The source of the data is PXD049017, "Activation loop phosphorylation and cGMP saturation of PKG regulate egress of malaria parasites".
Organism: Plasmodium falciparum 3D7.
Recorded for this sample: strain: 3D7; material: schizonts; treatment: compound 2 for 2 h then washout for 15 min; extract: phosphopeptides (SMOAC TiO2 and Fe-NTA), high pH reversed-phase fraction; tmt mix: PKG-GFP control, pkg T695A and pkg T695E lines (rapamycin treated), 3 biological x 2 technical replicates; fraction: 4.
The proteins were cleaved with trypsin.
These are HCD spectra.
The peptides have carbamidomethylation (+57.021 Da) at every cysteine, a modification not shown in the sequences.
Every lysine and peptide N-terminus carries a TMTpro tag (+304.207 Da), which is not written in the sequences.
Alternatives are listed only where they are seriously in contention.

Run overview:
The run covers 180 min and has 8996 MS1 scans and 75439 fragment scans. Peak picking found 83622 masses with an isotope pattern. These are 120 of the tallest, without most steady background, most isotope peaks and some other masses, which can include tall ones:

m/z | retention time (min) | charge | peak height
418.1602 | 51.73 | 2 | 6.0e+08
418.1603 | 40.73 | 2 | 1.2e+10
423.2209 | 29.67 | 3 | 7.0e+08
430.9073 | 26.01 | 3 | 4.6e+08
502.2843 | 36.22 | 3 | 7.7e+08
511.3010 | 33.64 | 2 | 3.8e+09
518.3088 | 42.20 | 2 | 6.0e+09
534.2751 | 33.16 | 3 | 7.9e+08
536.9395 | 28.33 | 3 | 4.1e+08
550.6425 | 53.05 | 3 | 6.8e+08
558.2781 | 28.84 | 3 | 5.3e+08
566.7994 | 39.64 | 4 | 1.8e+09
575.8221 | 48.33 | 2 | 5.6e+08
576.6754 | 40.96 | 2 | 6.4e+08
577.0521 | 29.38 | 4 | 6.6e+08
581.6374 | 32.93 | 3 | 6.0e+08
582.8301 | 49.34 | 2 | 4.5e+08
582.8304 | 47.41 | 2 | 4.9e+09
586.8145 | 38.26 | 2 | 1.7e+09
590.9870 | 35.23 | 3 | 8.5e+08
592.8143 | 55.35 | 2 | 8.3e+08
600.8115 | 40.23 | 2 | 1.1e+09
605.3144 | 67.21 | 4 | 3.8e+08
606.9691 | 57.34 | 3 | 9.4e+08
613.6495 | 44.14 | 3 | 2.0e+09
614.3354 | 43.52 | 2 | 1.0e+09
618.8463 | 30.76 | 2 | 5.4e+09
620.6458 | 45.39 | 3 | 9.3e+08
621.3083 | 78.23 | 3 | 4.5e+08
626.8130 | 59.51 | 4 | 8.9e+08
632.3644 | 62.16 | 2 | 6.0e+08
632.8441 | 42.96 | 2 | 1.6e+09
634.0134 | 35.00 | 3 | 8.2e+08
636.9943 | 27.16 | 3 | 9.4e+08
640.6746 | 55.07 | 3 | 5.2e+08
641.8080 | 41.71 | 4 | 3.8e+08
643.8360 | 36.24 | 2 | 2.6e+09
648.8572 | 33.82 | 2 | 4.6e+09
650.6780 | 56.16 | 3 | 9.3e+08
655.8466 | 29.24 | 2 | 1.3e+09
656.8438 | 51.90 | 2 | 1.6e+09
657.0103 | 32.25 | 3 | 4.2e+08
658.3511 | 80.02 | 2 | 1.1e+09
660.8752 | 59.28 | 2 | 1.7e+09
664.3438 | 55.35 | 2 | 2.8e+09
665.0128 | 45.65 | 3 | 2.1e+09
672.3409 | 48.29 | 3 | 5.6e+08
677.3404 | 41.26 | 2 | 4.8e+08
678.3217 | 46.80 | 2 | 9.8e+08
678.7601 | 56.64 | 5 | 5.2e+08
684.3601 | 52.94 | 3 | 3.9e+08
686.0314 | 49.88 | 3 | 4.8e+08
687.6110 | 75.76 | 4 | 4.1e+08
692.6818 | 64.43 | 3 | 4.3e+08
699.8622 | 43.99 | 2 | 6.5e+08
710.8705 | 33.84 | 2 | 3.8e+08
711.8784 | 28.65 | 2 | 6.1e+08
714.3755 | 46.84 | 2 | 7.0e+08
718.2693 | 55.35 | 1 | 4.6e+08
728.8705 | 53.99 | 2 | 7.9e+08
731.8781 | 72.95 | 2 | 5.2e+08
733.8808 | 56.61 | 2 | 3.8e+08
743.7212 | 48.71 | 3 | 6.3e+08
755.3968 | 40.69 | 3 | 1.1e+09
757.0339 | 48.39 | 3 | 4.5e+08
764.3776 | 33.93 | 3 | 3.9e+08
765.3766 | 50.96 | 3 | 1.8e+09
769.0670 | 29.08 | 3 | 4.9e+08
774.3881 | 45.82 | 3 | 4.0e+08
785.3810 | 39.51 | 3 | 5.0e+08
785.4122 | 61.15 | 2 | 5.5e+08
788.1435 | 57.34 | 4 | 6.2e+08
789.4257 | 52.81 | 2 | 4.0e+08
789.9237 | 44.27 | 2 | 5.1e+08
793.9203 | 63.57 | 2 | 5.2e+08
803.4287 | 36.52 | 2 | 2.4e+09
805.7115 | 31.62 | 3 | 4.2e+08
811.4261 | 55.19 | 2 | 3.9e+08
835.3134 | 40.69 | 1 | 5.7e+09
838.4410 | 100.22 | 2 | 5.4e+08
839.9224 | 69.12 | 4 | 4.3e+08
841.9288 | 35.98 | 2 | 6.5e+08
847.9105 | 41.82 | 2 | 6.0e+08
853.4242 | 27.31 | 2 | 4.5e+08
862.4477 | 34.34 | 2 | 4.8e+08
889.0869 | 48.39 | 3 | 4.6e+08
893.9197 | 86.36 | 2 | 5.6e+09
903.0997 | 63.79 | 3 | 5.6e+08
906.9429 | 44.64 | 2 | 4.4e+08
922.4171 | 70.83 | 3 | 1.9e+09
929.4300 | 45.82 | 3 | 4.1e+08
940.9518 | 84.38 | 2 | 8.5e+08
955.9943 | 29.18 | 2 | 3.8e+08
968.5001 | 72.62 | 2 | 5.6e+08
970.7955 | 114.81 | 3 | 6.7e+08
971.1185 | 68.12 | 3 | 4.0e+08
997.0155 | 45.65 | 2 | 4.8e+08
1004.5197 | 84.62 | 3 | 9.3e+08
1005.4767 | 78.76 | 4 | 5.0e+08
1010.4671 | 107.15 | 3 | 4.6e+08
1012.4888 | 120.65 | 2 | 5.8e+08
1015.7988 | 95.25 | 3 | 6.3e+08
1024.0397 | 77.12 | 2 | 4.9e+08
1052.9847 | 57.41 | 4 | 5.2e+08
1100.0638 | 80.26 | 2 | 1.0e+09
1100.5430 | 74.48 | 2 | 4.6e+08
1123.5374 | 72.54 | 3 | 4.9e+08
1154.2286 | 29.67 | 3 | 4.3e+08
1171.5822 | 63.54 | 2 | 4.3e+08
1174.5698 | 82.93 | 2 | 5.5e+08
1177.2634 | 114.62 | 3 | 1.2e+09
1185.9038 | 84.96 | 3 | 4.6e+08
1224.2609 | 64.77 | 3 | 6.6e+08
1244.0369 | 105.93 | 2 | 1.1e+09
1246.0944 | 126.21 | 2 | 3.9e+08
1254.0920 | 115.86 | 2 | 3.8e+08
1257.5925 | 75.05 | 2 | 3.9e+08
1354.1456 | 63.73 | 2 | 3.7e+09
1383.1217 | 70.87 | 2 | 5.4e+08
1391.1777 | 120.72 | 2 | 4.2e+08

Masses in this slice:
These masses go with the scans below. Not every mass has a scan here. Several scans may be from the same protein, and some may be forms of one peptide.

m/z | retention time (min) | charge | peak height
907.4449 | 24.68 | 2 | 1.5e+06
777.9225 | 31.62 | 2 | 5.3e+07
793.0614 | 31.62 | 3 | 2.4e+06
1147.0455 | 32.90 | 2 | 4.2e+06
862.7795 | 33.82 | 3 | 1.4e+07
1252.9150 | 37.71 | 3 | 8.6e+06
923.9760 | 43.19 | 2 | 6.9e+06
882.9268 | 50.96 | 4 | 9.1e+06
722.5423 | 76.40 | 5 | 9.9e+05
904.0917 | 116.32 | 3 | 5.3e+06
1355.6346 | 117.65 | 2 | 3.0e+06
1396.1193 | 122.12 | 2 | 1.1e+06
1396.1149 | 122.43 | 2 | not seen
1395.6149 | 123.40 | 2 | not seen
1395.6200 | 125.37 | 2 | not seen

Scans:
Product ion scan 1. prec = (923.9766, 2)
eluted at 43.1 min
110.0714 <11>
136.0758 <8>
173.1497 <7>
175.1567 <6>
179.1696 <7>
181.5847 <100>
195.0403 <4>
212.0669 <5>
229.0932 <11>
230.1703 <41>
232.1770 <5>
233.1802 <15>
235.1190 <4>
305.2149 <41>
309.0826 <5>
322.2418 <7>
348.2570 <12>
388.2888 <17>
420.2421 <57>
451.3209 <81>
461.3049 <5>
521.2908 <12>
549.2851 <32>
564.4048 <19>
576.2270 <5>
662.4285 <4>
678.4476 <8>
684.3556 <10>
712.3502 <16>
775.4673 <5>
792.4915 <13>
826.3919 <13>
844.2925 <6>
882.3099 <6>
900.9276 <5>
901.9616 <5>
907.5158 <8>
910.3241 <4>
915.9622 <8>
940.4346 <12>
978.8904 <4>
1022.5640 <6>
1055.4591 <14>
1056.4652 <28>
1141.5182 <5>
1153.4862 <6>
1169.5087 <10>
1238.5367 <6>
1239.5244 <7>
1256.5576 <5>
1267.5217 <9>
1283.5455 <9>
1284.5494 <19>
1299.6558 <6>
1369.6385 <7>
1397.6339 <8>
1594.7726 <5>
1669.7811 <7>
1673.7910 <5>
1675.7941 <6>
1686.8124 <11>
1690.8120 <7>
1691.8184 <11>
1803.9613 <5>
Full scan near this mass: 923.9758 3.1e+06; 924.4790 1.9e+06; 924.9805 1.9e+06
Peptide call: DEYNNDNNIK (confidence 99%)
From: Rhoptry protein (PF3D7_1229300, Q8I5C6)
Interpreted peaks: 136.0758 immonium Y; 305.2149 tag ion; 420.2421 b1; 451.3209 y1; 521.2908 a2; 549.2851 b2; 564.4048 y2; 678.4476 y3; 684.3556 a3; 712.3502 b3; 775.4673 y4-NH3; 792.4915 y4; 826.3919 b4; 907.5158 y5; 940.4346 b5; 1055.4591 b6; 1169.5087 b7; 1283.5455 b8

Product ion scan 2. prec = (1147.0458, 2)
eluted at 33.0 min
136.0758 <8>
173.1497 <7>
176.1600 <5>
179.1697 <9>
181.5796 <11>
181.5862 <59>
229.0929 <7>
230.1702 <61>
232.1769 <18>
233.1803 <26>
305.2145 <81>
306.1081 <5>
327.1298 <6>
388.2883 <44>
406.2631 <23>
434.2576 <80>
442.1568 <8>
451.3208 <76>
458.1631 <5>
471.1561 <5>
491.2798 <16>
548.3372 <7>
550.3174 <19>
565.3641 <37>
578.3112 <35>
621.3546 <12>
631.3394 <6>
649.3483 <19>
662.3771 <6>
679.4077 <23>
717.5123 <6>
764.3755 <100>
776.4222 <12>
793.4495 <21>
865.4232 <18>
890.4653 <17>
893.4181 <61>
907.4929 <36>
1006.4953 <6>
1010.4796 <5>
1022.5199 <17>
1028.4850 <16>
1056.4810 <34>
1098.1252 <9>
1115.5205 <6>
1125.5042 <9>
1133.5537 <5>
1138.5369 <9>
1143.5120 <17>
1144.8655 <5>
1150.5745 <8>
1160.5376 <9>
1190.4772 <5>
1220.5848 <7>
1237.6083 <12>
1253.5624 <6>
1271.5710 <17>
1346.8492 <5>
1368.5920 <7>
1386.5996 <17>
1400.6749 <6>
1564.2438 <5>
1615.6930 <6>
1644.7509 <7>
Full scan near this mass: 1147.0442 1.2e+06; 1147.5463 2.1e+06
Peptide call: EGSADEYSQDNNNNK (confidence 99%)
From: Rhoptry protein (PF3D7_1229300, Q8I5C6)
Interpreted peaks: 136.0758 immonium Y; 229.0929 internal NN; 305.2145 tag ion; 406.2631 a1; 434.2576 b1; 451.3208 y1; 458.1631 internal DNNN; 491.2798 b2; 548.3372 y2-NH3; 550.3174 a3; 565.3641 y2; 578.3112 b3; 621.3546 a4; 631.3394 b4-H2O; 649.3483 b4; 662.3771 y3-NH3; 679.4077 y3; 764.3755 b5; 776.4222 y4-NH3; 793.4495 y4; 865.4232 a6; 890.4653 y5-NH3; 893.4181 b6; 907.4929 y5; 1022.5199 y6; 1028.4850 a7; 1056.4810 b7; 1115.5205 a8; 1125.5042 b8-H2O; 1133.5537 y7-NH3; 1138.5369 p-NH3++; 1143.5120 b8; 1150.5745 y7; 1220.5848 y8-NH3; 1237.6083 y8; 1253.5624 b9-H2O; 1271.5710 b9; 1368.5920 b10-H2O; 1386.5996 b10; 1400.6749 y9; 1644.7509 y11

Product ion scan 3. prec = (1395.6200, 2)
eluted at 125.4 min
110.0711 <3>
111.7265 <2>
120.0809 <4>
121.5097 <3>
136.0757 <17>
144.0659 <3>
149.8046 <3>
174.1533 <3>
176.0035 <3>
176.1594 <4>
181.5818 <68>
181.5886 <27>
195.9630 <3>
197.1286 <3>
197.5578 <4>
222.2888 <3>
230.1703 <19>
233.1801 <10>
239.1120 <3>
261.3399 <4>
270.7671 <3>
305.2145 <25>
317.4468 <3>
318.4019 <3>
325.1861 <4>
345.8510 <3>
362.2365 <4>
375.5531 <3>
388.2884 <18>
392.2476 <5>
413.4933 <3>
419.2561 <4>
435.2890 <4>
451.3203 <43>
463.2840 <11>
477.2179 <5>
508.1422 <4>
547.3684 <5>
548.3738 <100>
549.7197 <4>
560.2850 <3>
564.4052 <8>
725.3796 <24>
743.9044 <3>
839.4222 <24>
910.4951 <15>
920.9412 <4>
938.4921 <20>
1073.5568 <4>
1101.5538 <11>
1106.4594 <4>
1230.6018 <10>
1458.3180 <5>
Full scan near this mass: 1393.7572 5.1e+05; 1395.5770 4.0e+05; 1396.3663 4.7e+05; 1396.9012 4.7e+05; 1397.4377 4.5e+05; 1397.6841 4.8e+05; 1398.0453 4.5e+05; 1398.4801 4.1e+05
Peptide call: GTFDNVYEES[Phospho]CES[Phospho]FLPK (confidence 99%)
From: Rhoptry protein (PF3D7_1229300, Q8I5C6)
Interpreted peaks: 120.0809 immonium F; 136.0757 immonium Y; 305.2145 tag ion; 362.2365 b1; 435.2890 a2; 451.3203 y1; 463.2840 b2; 548.3738 y2; 725.3796 b4; 839.4222 b5; 910.4951 a6; 938.4921 b6; 1073.5568 a7; 1101.5538 b7; 1230.6018 b8

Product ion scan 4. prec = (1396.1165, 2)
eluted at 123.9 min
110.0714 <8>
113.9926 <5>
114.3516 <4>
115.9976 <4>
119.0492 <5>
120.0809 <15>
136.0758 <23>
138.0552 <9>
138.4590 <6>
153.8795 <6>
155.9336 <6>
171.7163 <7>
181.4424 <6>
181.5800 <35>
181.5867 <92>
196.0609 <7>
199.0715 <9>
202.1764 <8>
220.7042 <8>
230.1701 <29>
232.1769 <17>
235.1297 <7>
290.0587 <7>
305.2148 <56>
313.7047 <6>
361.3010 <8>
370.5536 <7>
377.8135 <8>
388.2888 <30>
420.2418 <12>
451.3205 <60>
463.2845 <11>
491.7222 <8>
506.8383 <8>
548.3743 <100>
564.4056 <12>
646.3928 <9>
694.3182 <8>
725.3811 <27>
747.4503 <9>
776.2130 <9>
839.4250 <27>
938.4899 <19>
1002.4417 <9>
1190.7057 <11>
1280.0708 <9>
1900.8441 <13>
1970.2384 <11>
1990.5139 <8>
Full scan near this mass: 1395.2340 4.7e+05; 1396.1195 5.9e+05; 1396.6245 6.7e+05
Peptide call: GTFDNVYEES[Phospho]CES[Phospho]FLPK with an M+1 precursor (confidence 50%) / GTFDNVY[Phospho]EESCES[Phospho]FLPK with an M+1 precursor (confidence 20%) / GTFDNVY[Phospho]EES[Phospho]CESFLPK with an M+1 precursor (confidence 15%)
From: Rhoptry protein (PF3D7_1229300, Q8I5C6)
Interpreted peaks (first sequence): 120.0809 immonium F; 136.0758 immonium Y; 305.2148 tag ion; 451.3205 y1; 463.2845 b2; 548.3743 y2; 725.3811 b4; 839.4250 b5; 938.4899 b6

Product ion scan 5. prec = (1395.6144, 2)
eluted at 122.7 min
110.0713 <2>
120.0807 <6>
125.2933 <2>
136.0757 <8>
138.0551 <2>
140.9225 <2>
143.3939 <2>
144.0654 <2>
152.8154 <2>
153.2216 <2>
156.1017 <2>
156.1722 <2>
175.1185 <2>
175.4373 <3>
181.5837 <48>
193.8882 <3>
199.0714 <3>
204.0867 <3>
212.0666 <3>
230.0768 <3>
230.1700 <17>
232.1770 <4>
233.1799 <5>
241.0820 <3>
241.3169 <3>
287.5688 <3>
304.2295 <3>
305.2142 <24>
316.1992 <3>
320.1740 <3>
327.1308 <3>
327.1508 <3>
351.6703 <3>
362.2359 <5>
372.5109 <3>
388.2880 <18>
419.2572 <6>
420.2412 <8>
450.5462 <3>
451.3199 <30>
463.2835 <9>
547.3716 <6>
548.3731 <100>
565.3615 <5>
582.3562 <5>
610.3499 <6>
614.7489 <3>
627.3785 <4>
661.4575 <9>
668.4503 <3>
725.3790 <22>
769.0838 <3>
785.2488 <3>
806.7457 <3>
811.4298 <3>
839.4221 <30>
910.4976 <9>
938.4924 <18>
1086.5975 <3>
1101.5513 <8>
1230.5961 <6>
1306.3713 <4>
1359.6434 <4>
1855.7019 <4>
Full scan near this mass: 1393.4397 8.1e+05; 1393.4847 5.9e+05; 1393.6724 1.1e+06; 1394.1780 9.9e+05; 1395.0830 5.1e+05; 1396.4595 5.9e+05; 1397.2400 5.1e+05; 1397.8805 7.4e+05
The same precursor as scan 3, but 3 min earlier. Shared peaks include that scan's b2, b4, b5, b6, b7, b8, y1 and y2.
Peptide call: GTFDNVYEES[Phospho]CES[Phospho]FLPK (confidence 99%)
From: Rhoptry protein (PF3D7_1229300, Q8I5C6)
Interpreted peaks: 120.0807 immonium F; 136.0757 immonium Y; 230.0768 internal DN; 305.2142 tag ion; 362.2359 b1; 451.3199 y1; 463.2835 b2; 548.3731 y2; 582.3562 a3; 610.3499 b3; 661.4575 y3; 725.3790 b4; 811.4298 a5; 839.4221 b5; 910.4976 a6; 938.4924 b6; 1101.5513 b7; 1230.5961 b8; 1359.6434 b9

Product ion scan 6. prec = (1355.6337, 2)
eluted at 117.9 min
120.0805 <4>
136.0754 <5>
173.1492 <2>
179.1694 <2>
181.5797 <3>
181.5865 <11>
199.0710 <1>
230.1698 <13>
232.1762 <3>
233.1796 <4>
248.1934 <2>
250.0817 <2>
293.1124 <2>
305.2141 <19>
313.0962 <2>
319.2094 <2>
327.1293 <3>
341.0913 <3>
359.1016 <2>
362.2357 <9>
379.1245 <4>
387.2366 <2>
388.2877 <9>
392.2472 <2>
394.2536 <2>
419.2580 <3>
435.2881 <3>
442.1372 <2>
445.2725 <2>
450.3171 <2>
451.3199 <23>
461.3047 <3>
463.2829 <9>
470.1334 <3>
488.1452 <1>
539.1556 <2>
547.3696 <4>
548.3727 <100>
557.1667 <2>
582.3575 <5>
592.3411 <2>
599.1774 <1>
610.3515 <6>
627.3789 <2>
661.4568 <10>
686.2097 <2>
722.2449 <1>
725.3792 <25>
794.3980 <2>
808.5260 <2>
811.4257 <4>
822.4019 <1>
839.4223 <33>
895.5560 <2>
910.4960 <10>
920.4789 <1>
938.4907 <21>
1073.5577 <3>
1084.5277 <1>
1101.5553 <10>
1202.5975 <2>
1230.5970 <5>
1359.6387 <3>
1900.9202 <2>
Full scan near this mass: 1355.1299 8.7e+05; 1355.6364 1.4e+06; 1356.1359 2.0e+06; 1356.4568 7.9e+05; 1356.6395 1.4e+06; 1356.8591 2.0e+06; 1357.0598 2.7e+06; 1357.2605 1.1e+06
Relative to scan 5, the neutral mass is about 79.96 Da lighter. The peaks in common include that scan's b5, b6, b7, b8, b9, y1, y2 and y3.
Peptide call: GTFDNVYEES[Phospho]CESFLPK (confidence 95%)
From: Rhoptry protein (PF3D7_1229300, Q8I5C6)
Interpreted peaks: 120.0805 immonium F; 136.0754 immonium Y; 293.1124 internal YE; 305.2141 tag ion; 362.2357 b1; 435.2881 a2; 445.2725 b2-H2O; 451.3199 y1; 463.2829 b2; 548.3727 y2; 582.3575 a3; 592.3411 b3-H2O; 610.3515 b3; 661.4568 y3; 725.3792 b4; 808.5260 y4; 811.4257 a5; 822.4019 b5-NH3; 839.4223 b5; 895.5560 y5; 910.4960 a6; 920.4789 b6-H2O; 938.4907 b6; 1073.5577 a7; 1084.5277 b7-NH3; 1101.5553 b7; 1202.5975 a8; 1230.5970 b8; 1359.6387 b9

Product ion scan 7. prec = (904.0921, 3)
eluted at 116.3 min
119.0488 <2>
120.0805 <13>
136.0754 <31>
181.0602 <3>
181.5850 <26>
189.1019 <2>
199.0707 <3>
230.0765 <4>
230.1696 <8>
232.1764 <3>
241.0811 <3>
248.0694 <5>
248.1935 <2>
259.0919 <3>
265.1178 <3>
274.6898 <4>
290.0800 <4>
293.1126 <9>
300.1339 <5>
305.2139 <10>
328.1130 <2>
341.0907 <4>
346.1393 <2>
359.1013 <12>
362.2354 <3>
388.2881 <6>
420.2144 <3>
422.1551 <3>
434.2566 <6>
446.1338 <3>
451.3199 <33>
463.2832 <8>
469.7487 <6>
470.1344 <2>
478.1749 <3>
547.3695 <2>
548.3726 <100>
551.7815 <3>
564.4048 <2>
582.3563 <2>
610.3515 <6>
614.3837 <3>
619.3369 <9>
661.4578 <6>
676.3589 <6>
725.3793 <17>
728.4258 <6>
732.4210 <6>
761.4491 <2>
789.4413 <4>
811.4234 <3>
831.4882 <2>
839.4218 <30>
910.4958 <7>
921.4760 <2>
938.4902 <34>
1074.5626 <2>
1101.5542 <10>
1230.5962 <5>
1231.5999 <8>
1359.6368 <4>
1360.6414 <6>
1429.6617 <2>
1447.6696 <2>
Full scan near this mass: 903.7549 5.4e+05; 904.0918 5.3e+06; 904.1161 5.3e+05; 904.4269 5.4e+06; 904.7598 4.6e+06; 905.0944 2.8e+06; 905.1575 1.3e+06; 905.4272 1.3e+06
Same neutral mass as scan 6, at another charge, but 2 min earlier. A modification may sit on another residue here, which would move the fragments between the two sites. The peaks in common include scan 6's b5, b6, b7, b8, b9, y1, y2 and y3.
Peptide call: GTFDNVYEESCES[Phospho]FLPK (confidence 75%) / GTFDNVYEES[Phospho]CESFLPK (confidence 20%)
From: Rhoptry protein (PF3D7_1229300, Q8I5C6)
Interpreted peaks (first sequence): 120.0805 immonium F; 136.0754 immonium Y; 230.0765 internal DN; 241.0811 internal EE-H2O; 248.0694 internal SC; 259.0919 internal EE; 265.1178 internal YE-CO; 274.6898 y2++; 290.0800 internal CE; 293.1126 internal YE; 305.2139 tag ion; 362.2354 b1; 422.1551 internal YEE; 451.3199 y1; 463.2832 b2; 548.3726 y2; 582.3563 a3; 610.3515 b3; 661.4578 y3; 725.3793 b4; 811.4234 a5; 839.4218 b5; 910.4958 a6; 938.4902 b6; 1101.5542 b7; 1230.5962 b8; 1359.6368 b9; 1360.6414 b9 13C

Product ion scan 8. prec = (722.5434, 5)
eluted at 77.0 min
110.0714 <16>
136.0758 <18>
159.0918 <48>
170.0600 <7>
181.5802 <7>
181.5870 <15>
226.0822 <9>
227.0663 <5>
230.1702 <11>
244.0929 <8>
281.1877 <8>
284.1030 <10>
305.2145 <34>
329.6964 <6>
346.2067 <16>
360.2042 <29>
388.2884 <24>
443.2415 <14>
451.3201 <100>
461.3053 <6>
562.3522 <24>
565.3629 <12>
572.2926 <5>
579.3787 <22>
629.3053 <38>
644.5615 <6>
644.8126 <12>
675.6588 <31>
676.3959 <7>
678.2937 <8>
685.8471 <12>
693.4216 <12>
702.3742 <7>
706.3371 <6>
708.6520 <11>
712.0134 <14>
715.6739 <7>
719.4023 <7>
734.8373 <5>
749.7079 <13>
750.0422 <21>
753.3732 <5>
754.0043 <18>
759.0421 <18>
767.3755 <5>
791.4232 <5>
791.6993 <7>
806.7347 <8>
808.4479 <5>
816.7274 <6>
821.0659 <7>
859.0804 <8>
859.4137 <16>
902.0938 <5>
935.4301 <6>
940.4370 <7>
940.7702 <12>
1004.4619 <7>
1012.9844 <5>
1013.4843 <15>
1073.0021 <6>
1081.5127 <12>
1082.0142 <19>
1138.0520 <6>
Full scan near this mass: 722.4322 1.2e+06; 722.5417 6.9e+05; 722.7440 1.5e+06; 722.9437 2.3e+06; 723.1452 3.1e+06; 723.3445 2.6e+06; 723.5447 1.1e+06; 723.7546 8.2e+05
Peptide call: unknown

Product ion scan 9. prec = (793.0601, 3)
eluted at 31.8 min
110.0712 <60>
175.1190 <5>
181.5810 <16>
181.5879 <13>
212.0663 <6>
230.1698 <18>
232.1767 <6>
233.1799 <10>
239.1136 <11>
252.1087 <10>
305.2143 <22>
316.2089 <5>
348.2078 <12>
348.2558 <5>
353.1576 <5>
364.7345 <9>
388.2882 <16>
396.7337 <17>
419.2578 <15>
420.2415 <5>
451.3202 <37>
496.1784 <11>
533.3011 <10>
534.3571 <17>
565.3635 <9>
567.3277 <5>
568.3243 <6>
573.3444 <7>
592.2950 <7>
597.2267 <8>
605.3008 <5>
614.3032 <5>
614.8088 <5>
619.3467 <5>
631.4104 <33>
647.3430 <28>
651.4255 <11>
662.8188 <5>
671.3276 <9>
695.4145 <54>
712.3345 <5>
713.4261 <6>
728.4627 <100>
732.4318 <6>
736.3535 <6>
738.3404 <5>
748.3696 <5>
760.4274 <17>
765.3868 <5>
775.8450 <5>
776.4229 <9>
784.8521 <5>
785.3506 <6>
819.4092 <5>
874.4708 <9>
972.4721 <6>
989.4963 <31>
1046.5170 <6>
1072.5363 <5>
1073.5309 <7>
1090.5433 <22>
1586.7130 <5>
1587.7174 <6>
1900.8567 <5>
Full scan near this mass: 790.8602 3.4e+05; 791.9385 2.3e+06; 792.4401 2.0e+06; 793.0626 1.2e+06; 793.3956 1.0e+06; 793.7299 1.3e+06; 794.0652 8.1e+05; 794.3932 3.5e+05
Peptide call: NNNLNDTHNEDPPM[Oxidation]K (confidence 99%)
From: Rhoptry protein (PF3D7_1229300, Q8I5C6)
Interpreted peaks: 110.0712 immonium H; 239.1136 internal TH; 252.1087 internal HN; 305.2143 tag ion; 316.2089 y3-CH4SO++; 348.2078 y3++; 353.1576 internal THN; 364.7345 y4-CH4SO++; 396.7337 y4++; 419.2578 b1; 451.3202 y1; 496.1784 internal HNED; 533.3011 b2; 534.3571 y2-CH4SO; 605.3008 b8-H2O++; 614.3032 b8++; 614.8088 b8++ 13C; 619.3467 a3; 631.4104 y3-CH4SO; 647.3430 b3; 662.8188 b9-NH3++; 671.3276 b9++; 695.4145 y3; 728.4627 y4-CH4SO; 732.4318 a4; 760.4274 b4; 784.8521 b11-NH3++; 785.3506 b11-NH3++ 13C; 874.4708 b5; 972.4721 b6-NH3; 989.4963 b6; 1072.5363 b7-H2O; 1073.5309 b7-H2O 13C; 1090.5433 b7

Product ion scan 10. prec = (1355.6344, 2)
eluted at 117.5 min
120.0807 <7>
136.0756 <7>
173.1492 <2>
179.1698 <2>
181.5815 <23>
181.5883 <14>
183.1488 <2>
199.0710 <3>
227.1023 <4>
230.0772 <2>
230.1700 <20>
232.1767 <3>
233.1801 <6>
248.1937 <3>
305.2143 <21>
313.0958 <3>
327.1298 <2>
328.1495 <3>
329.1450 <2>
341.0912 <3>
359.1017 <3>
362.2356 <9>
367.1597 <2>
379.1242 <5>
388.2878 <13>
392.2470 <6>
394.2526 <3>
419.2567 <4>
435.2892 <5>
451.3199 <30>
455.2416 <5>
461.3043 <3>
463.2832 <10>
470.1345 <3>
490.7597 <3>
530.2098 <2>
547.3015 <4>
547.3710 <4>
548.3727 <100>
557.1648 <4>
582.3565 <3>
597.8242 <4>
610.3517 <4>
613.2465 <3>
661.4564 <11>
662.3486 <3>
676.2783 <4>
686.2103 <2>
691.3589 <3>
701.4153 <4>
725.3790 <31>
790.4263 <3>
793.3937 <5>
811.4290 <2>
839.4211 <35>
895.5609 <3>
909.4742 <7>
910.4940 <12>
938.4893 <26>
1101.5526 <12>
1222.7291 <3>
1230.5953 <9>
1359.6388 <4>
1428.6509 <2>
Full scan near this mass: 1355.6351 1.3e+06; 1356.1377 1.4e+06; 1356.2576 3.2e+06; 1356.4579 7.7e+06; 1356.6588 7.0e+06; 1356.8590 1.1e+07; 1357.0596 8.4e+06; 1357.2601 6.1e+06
Same precursor as scan 6 and at about the same time. Recurring here: scan 6's b6, b7, b8, b9, y1, y2, y3 and y5.
Peptide call: GTFDNVYEES[Phospho]CESFLPK (confidence 95%)
From: Rhoptry protein (PF3D7_1229300, Q8I5C6)
Interpreted peaks: 120.0807 immonium F; 136.0756 immonium Y; 230.0772 internal DN; 305.2143 tag ion; 329.1450 internal DNV; 362.2356 b1; 435.2892 a2; 451.3199 y1; 463.2832 b2; 548.3727 y2; 582.3565 a3; 610.3517 b3; 661.4564 y3; 725.3790 b4; 811.4290 a5; 839.4211 b5; 895.5609 y5; 910.4940 a6; 938.4893 b6; 1101.5526 b7; 1230.5953 b8; 1359.6388 b9; 1428.6509 b10-H3PO4

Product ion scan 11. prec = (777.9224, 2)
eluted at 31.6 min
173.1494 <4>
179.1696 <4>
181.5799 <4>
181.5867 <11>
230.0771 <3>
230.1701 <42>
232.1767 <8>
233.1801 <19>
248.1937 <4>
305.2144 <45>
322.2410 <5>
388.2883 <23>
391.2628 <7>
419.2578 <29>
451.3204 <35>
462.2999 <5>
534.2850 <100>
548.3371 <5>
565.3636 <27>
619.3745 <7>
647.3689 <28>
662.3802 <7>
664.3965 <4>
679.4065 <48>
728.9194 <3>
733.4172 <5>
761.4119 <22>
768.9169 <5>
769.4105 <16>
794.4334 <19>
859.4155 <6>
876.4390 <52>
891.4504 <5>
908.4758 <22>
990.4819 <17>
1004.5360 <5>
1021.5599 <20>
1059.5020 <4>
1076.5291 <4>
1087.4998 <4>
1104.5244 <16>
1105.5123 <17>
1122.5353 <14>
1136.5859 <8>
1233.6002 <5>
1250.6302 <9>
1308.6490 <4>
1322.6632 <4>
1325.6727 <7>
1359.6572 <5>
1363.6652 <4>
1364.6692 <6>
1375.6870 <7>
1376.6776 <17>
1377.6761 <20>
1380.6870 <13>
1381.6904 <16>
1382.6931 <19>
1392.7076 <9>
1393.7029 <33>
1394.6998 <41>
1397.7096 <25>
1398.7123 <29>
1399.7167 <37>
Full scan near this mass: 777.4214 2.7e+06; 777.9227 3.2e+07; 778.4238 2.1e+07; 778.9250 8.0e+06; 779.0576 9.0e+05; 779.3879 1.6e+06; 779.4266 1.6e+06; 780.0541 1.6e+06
Peptide call: NDLNDNNK (confidence 99%)
From: Rhoptry protein (PF3D7_1229300, Q8I5C6)
Interpreted peaks: 230.0771 internal ND; 305.2144 tag ion; 391.2628 a1; 419.2578 b1; 451.3204 y1; 534.2850 b2; 548.3371 y2-NH3; 565.3636 y2; 619.3745 a3; 647.3689 b3; 662.3802 y3-NH3; 679.4065 y3; 733.4172 a4; 761.4119 b4; 768.9169 p-H2O++; 769.4105 p-NH3++; 794.4334 y4; 859.4155 b5-NH3; 876.4390 b5; 891.4504 y5-NH3; 908.4758 y5; 990.4819 b6; 1004.5360 y6-NH3; 1021.5599 y6; 1076.5291 a7; 1087.4998 b7-NH3; 1104.5244 b7; 1136.5859 y7

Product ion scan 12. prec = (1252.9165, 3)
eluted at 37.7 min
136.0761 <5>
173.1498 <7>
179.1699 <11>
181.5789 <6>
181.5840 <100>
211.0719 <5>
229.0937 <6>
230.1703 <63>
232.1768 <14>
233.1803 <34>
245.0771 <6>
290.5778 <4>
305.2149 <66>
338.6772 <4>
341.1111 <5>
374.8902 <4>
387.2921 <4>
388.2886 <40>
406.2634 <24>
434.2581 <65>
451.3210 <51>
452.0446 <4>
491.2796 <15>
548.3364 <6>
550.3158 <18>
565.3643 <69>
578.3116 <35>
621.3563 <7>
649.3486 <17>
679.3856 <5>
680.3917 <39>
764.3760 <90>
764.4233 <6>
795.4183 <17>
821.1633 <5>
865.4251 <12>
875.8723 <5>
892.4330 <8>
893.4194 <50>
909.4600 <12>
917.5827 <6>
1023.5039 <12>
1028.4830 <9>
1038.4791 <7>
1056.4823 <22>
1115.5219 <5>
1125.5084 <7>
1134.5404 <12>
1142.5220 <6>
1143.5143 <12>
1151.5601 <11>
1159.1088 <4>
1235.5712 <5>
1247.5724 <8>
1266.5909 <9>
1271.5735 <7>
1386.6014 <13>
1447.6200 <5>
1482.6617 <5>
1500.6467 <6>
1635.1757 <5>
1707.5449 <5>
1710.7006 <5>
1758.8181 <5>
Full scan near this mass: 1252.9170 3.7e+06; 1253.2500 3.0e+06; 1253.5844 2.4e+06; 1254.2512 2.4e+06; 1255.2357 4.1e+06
Compared with scan 2, the neutral mass is about 1463.65 Da heavier. The peaks in common include that scan's b5, b6, b7, b8, b9, b10, y1 and y2.
Peptide call: EGSADEYSQDNNNNKTDDQNNDDNK (confidence 99%)
From: Rhoptry protein (PF3D7_1229300, Q8I5C6)
Interpreted peaks: 136.0761 immonium Y; 229.0937 internal NN; 245.0771 internal DE; 305.2149 tag ion; 406.2634 a1; 434.2581 b1; 451.3210 y1; 491.2796 b2; 548.3364 y2-NH3; 550.3158 a3; 565.3643 y2; 578.3116 b3; 621.3563 a4; 649.3486 b4; 680.3917 y3; 764.3760 b5; 795.4183 y4; 865.4251 a6; 892.4330 y5-NH3; 893.4194 b6; 909.4600 y5; 1023.5039 y6; 1028.4830 a7; 1038.4791 b7-H2O; 1056.4823 b7; 1115.5219 a8; 1125.5084 b8-H2O; 1134.5404 y7-NH3; 1143.5143 b8; 1151.5601 y7; 1266.5909 y8; 1271.5735 b9; 1386.6014 b10; 1482.6617 y10; 1500.6467 b11

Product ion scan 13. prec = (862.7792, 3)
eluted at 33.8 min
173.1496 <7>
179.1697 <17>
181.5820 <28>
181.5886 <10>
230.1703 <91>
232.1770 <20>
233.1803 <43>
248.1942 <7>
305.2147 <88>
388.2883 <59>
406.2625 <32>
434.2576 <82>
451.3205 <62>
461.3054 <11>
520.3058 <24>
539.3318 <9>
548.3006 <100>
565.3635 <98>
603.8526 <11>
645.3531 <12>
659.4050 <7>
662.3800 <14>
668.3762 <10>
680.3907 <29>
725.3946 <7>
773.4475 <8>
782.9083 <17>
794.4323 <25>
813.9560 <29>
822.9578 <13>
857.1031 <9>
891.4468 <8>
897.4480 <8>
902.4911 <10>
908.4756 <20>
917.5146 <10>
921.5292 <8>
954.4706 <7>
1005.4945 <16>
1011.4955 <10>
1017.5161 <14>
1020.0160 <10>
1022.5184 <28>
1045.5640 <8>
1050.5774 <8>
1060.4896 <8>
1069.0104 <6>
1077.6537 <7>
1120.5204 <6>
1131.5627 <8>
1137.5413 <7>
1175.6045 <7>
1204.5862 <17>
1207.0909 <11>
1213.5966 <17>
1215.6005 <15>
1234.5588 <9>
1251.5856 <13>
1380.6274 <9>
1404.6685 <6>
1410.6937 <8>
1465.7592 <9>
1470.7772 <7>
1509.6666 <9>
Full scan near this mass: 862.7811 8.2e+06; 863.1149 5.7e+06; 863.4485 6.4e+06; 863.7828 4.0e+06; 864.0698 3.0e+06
Peptide call: ENPKEENDNNNDNK (confidence 99%)
From: Rhoptry protein (PF3D7_1229300, Q8I5C6)
Interpreted peaks: 305.2147 tag ion; 406.2625 a1; 434.2576 b1; 451.3205 y1; 520.3058 a2; 539.3318 b4++; 548.3006 b2; 565.3635 y2; 603.8526 b5++; 645.3531 b3; 659.4050 internal PKE; 662.3800 y3-H2O; 668.3762 b6++; 680.3907 y3; 725.3946 b7++; 773.4475 internal NPKE; 782.9083 b8++; 794.4323 y4; 857.1031 p-NH3+++; 891.4468 y5-NH3; 902.4911 internal PKEEN; 908.4756 y5; 1005.4945 y6-NH3; 1011.4955 b12++; 1017.5161 internal PKEEND; 1020.0160 y12++; 1022.5184 y6; 1077.6537 b4; 1120.5204 y7-NH3; 1137.5413 y7; 1234.5588 y8-NH3; 1251.5856 y8; 1380.6274 y9; 1509.6666 y10

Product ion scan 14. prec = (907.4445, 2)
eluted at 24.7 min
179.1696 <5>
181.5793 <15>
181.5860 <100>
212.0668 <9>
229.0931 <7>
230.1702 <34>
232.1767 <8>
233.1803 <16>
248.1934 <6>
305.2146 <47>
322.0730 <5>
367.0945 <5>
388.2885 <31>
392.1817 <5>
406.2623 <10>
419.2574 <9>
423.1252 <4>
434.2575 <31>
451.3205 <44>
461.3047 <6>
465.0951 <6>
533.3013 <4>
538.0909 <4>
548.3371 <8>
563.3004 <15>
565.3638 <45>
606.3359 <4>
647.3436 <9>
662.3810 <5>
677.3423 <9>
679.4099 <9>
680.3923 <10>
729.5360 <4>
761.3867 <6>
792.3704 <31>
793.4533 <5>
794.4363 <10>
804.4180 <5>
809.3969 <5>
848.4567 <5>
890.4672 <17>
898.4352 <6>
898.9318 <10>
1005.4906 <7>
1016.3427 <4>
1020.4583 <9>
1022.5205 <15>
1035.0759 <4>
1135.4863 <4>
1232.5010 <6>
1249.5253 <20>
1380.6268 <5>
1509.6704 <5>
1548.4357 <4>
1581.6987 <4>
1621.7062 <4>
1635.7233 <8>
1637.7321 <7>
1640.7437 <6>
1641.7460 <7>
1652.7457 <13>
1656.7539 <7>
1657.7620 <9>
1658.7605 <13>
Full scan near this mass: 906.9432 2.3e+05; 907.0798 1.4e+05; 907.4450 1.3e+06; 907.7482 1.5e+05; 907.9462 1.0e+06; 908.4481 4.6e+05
Compared with scan 13, the neutral mass is about 772.44 Da lighter. Recurring here: that scan's b1, y1, y2, y3, y4, y6 and y9.
Peptide call: EENDNNNDNK (confidence 99%)
From: Rhoptry protein (PF3D7_1229300, Q8I5C6)
Interpreted peaks: 305.2146 tag ion; 406.2623 a1; 434.2575 b1; 451.3205 y1; 548.3371 y2-NH3; 563.3004 b2; 565.3638 y2; 662.3810 y3-H2O; 677.3423 b3; 680.3923 y3; 792.3704 b4; 794.4363 y4; 890.4672 y5-H2O; 898.4352 p-H2O++; 898.9318 p-NH3++; 1005.4906 y6-NH3; 1020.4583 b6; 1022.5205 y6; 1232.5010 b8-NH3; 1249.5253 b8; 1380.6268 y9

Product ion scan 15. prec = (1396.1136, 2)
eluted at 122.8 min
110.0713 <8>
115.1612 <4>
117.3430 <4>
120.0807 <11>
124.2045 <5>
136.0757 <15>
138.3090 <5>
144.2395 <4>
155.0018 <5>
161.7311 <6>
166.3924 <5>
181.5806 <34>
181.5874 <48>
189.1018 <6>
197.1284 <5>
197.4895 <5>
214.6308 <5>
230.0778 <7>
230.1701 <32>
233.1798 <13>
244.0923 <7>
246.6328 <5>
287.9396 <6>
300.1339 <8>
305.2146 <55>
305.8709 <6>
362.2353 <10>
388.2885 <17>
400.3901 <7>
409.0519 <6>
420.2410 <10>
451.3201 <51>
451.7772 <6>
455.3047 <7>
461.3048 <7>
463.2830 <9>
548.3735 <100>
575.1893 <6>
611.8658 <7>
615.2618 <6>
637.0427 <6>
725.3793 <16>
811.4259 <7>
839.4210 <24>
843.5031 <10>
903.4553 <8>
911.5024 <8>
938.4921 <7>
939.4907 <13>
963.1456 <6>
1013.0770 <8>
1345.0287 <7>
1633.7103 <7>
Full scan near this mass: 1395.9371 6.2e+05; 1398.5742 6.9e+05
Peptide call: GTFDNVYEES[Phospho]CES[Phospho]FLPK with an M+1 precursor (confidence 45%) / GTFDNVY[Phospho]EESCES[Phospho]FLPK with an M+1 precursor (confidence 25%) / GTFDNVY[Phospho]EES[Phospho]CESFLPK with an M+1 precursor (confidence 15%)
From: Rhoptry protein (PF3D7_1229300, Q8I5C6)
Interpreted peaks (first sequence): 120.0807 immonium F; 136.0757 immonium Y; 305.2146 tag ion; 362.2353 b1; 451.3201 y1; 463.2830 b2; 548.3735 y2; 725.3793 b4; 811.4259 a5; 839.4210 b5; 938.4921 b6; 939.4907 b6 13C

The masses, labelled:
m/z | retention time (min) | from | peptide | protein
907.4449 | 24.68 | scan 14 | EENDNNNDNK | Rhoptry protein (Q8I5C6)
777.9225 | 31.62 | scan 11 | NDLNDNNK | Rhoptry protein (Q8I5C6)
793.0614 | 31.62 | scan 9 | NNNLNDTHNEDPPM[Oxidation]K | Rhoptry protein (Q8I5C6)
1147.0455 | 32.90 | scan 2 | EGSADEYSQDNNNNK | Rhoptry protein (Q8I5C6)
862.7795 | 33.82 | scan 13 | ENPKEENDNNNDNK | Rhoptry protein (Q8I5C6)
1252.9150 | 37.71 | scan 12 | EGSADEYSQDNNNNKTDDQNNDDNK | Rhoptry protein (Q8I5C6)
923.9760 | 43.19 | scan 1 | DEYNNDNNIK | Rhoptry protein (Q8I5C6)
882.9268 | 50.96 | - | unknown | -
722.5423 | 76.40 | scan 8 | unknown | -
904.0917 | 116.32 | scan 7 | GTFDNVYEESCES[Phospho]FLPK (site uncertain) | Rhoptry protein (Q8I5C6)
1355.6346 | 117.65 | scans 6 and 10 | GTFDNVYEES[Phospho]CESFLPK | Rhoptry protein (Q8I5C6)
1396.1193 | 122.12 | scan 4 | GTFDNVYEES[Phospho]CES[Phospho]FLPK with an M+1 precursor (site uncertain) | Rhoptry protein (Q8I5C6)
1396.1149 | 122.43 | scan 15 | GTFDNVYEES[Phospho]CES[Phospho]FLPK with an M+1 precursor (site uncertain) | Rhoptry protein (Q8I5C6)
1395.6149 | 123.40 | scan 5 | GTFDNVYEES[Phospho]CES[Phospho]FLPK | Rhoptry protein (Q8I5C6)
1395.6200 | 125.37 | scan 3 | GTFDNVYEES[Phospho]CES[Phospho]FLPK | Rhoptry protein (Q8I5C6)

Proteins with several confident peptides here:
- Scans 1, 2, 3, 4, 5, 6, 7, 9, 10, 11, 12, 13, 14 and 15: 8 peptides of Rhoptry protein (PF3D7_1229300, Q8I5C6). These scans cover residues 48-61, 266-275, 385-392, 429-453, 629-643 and 934-950 of its 990 residues.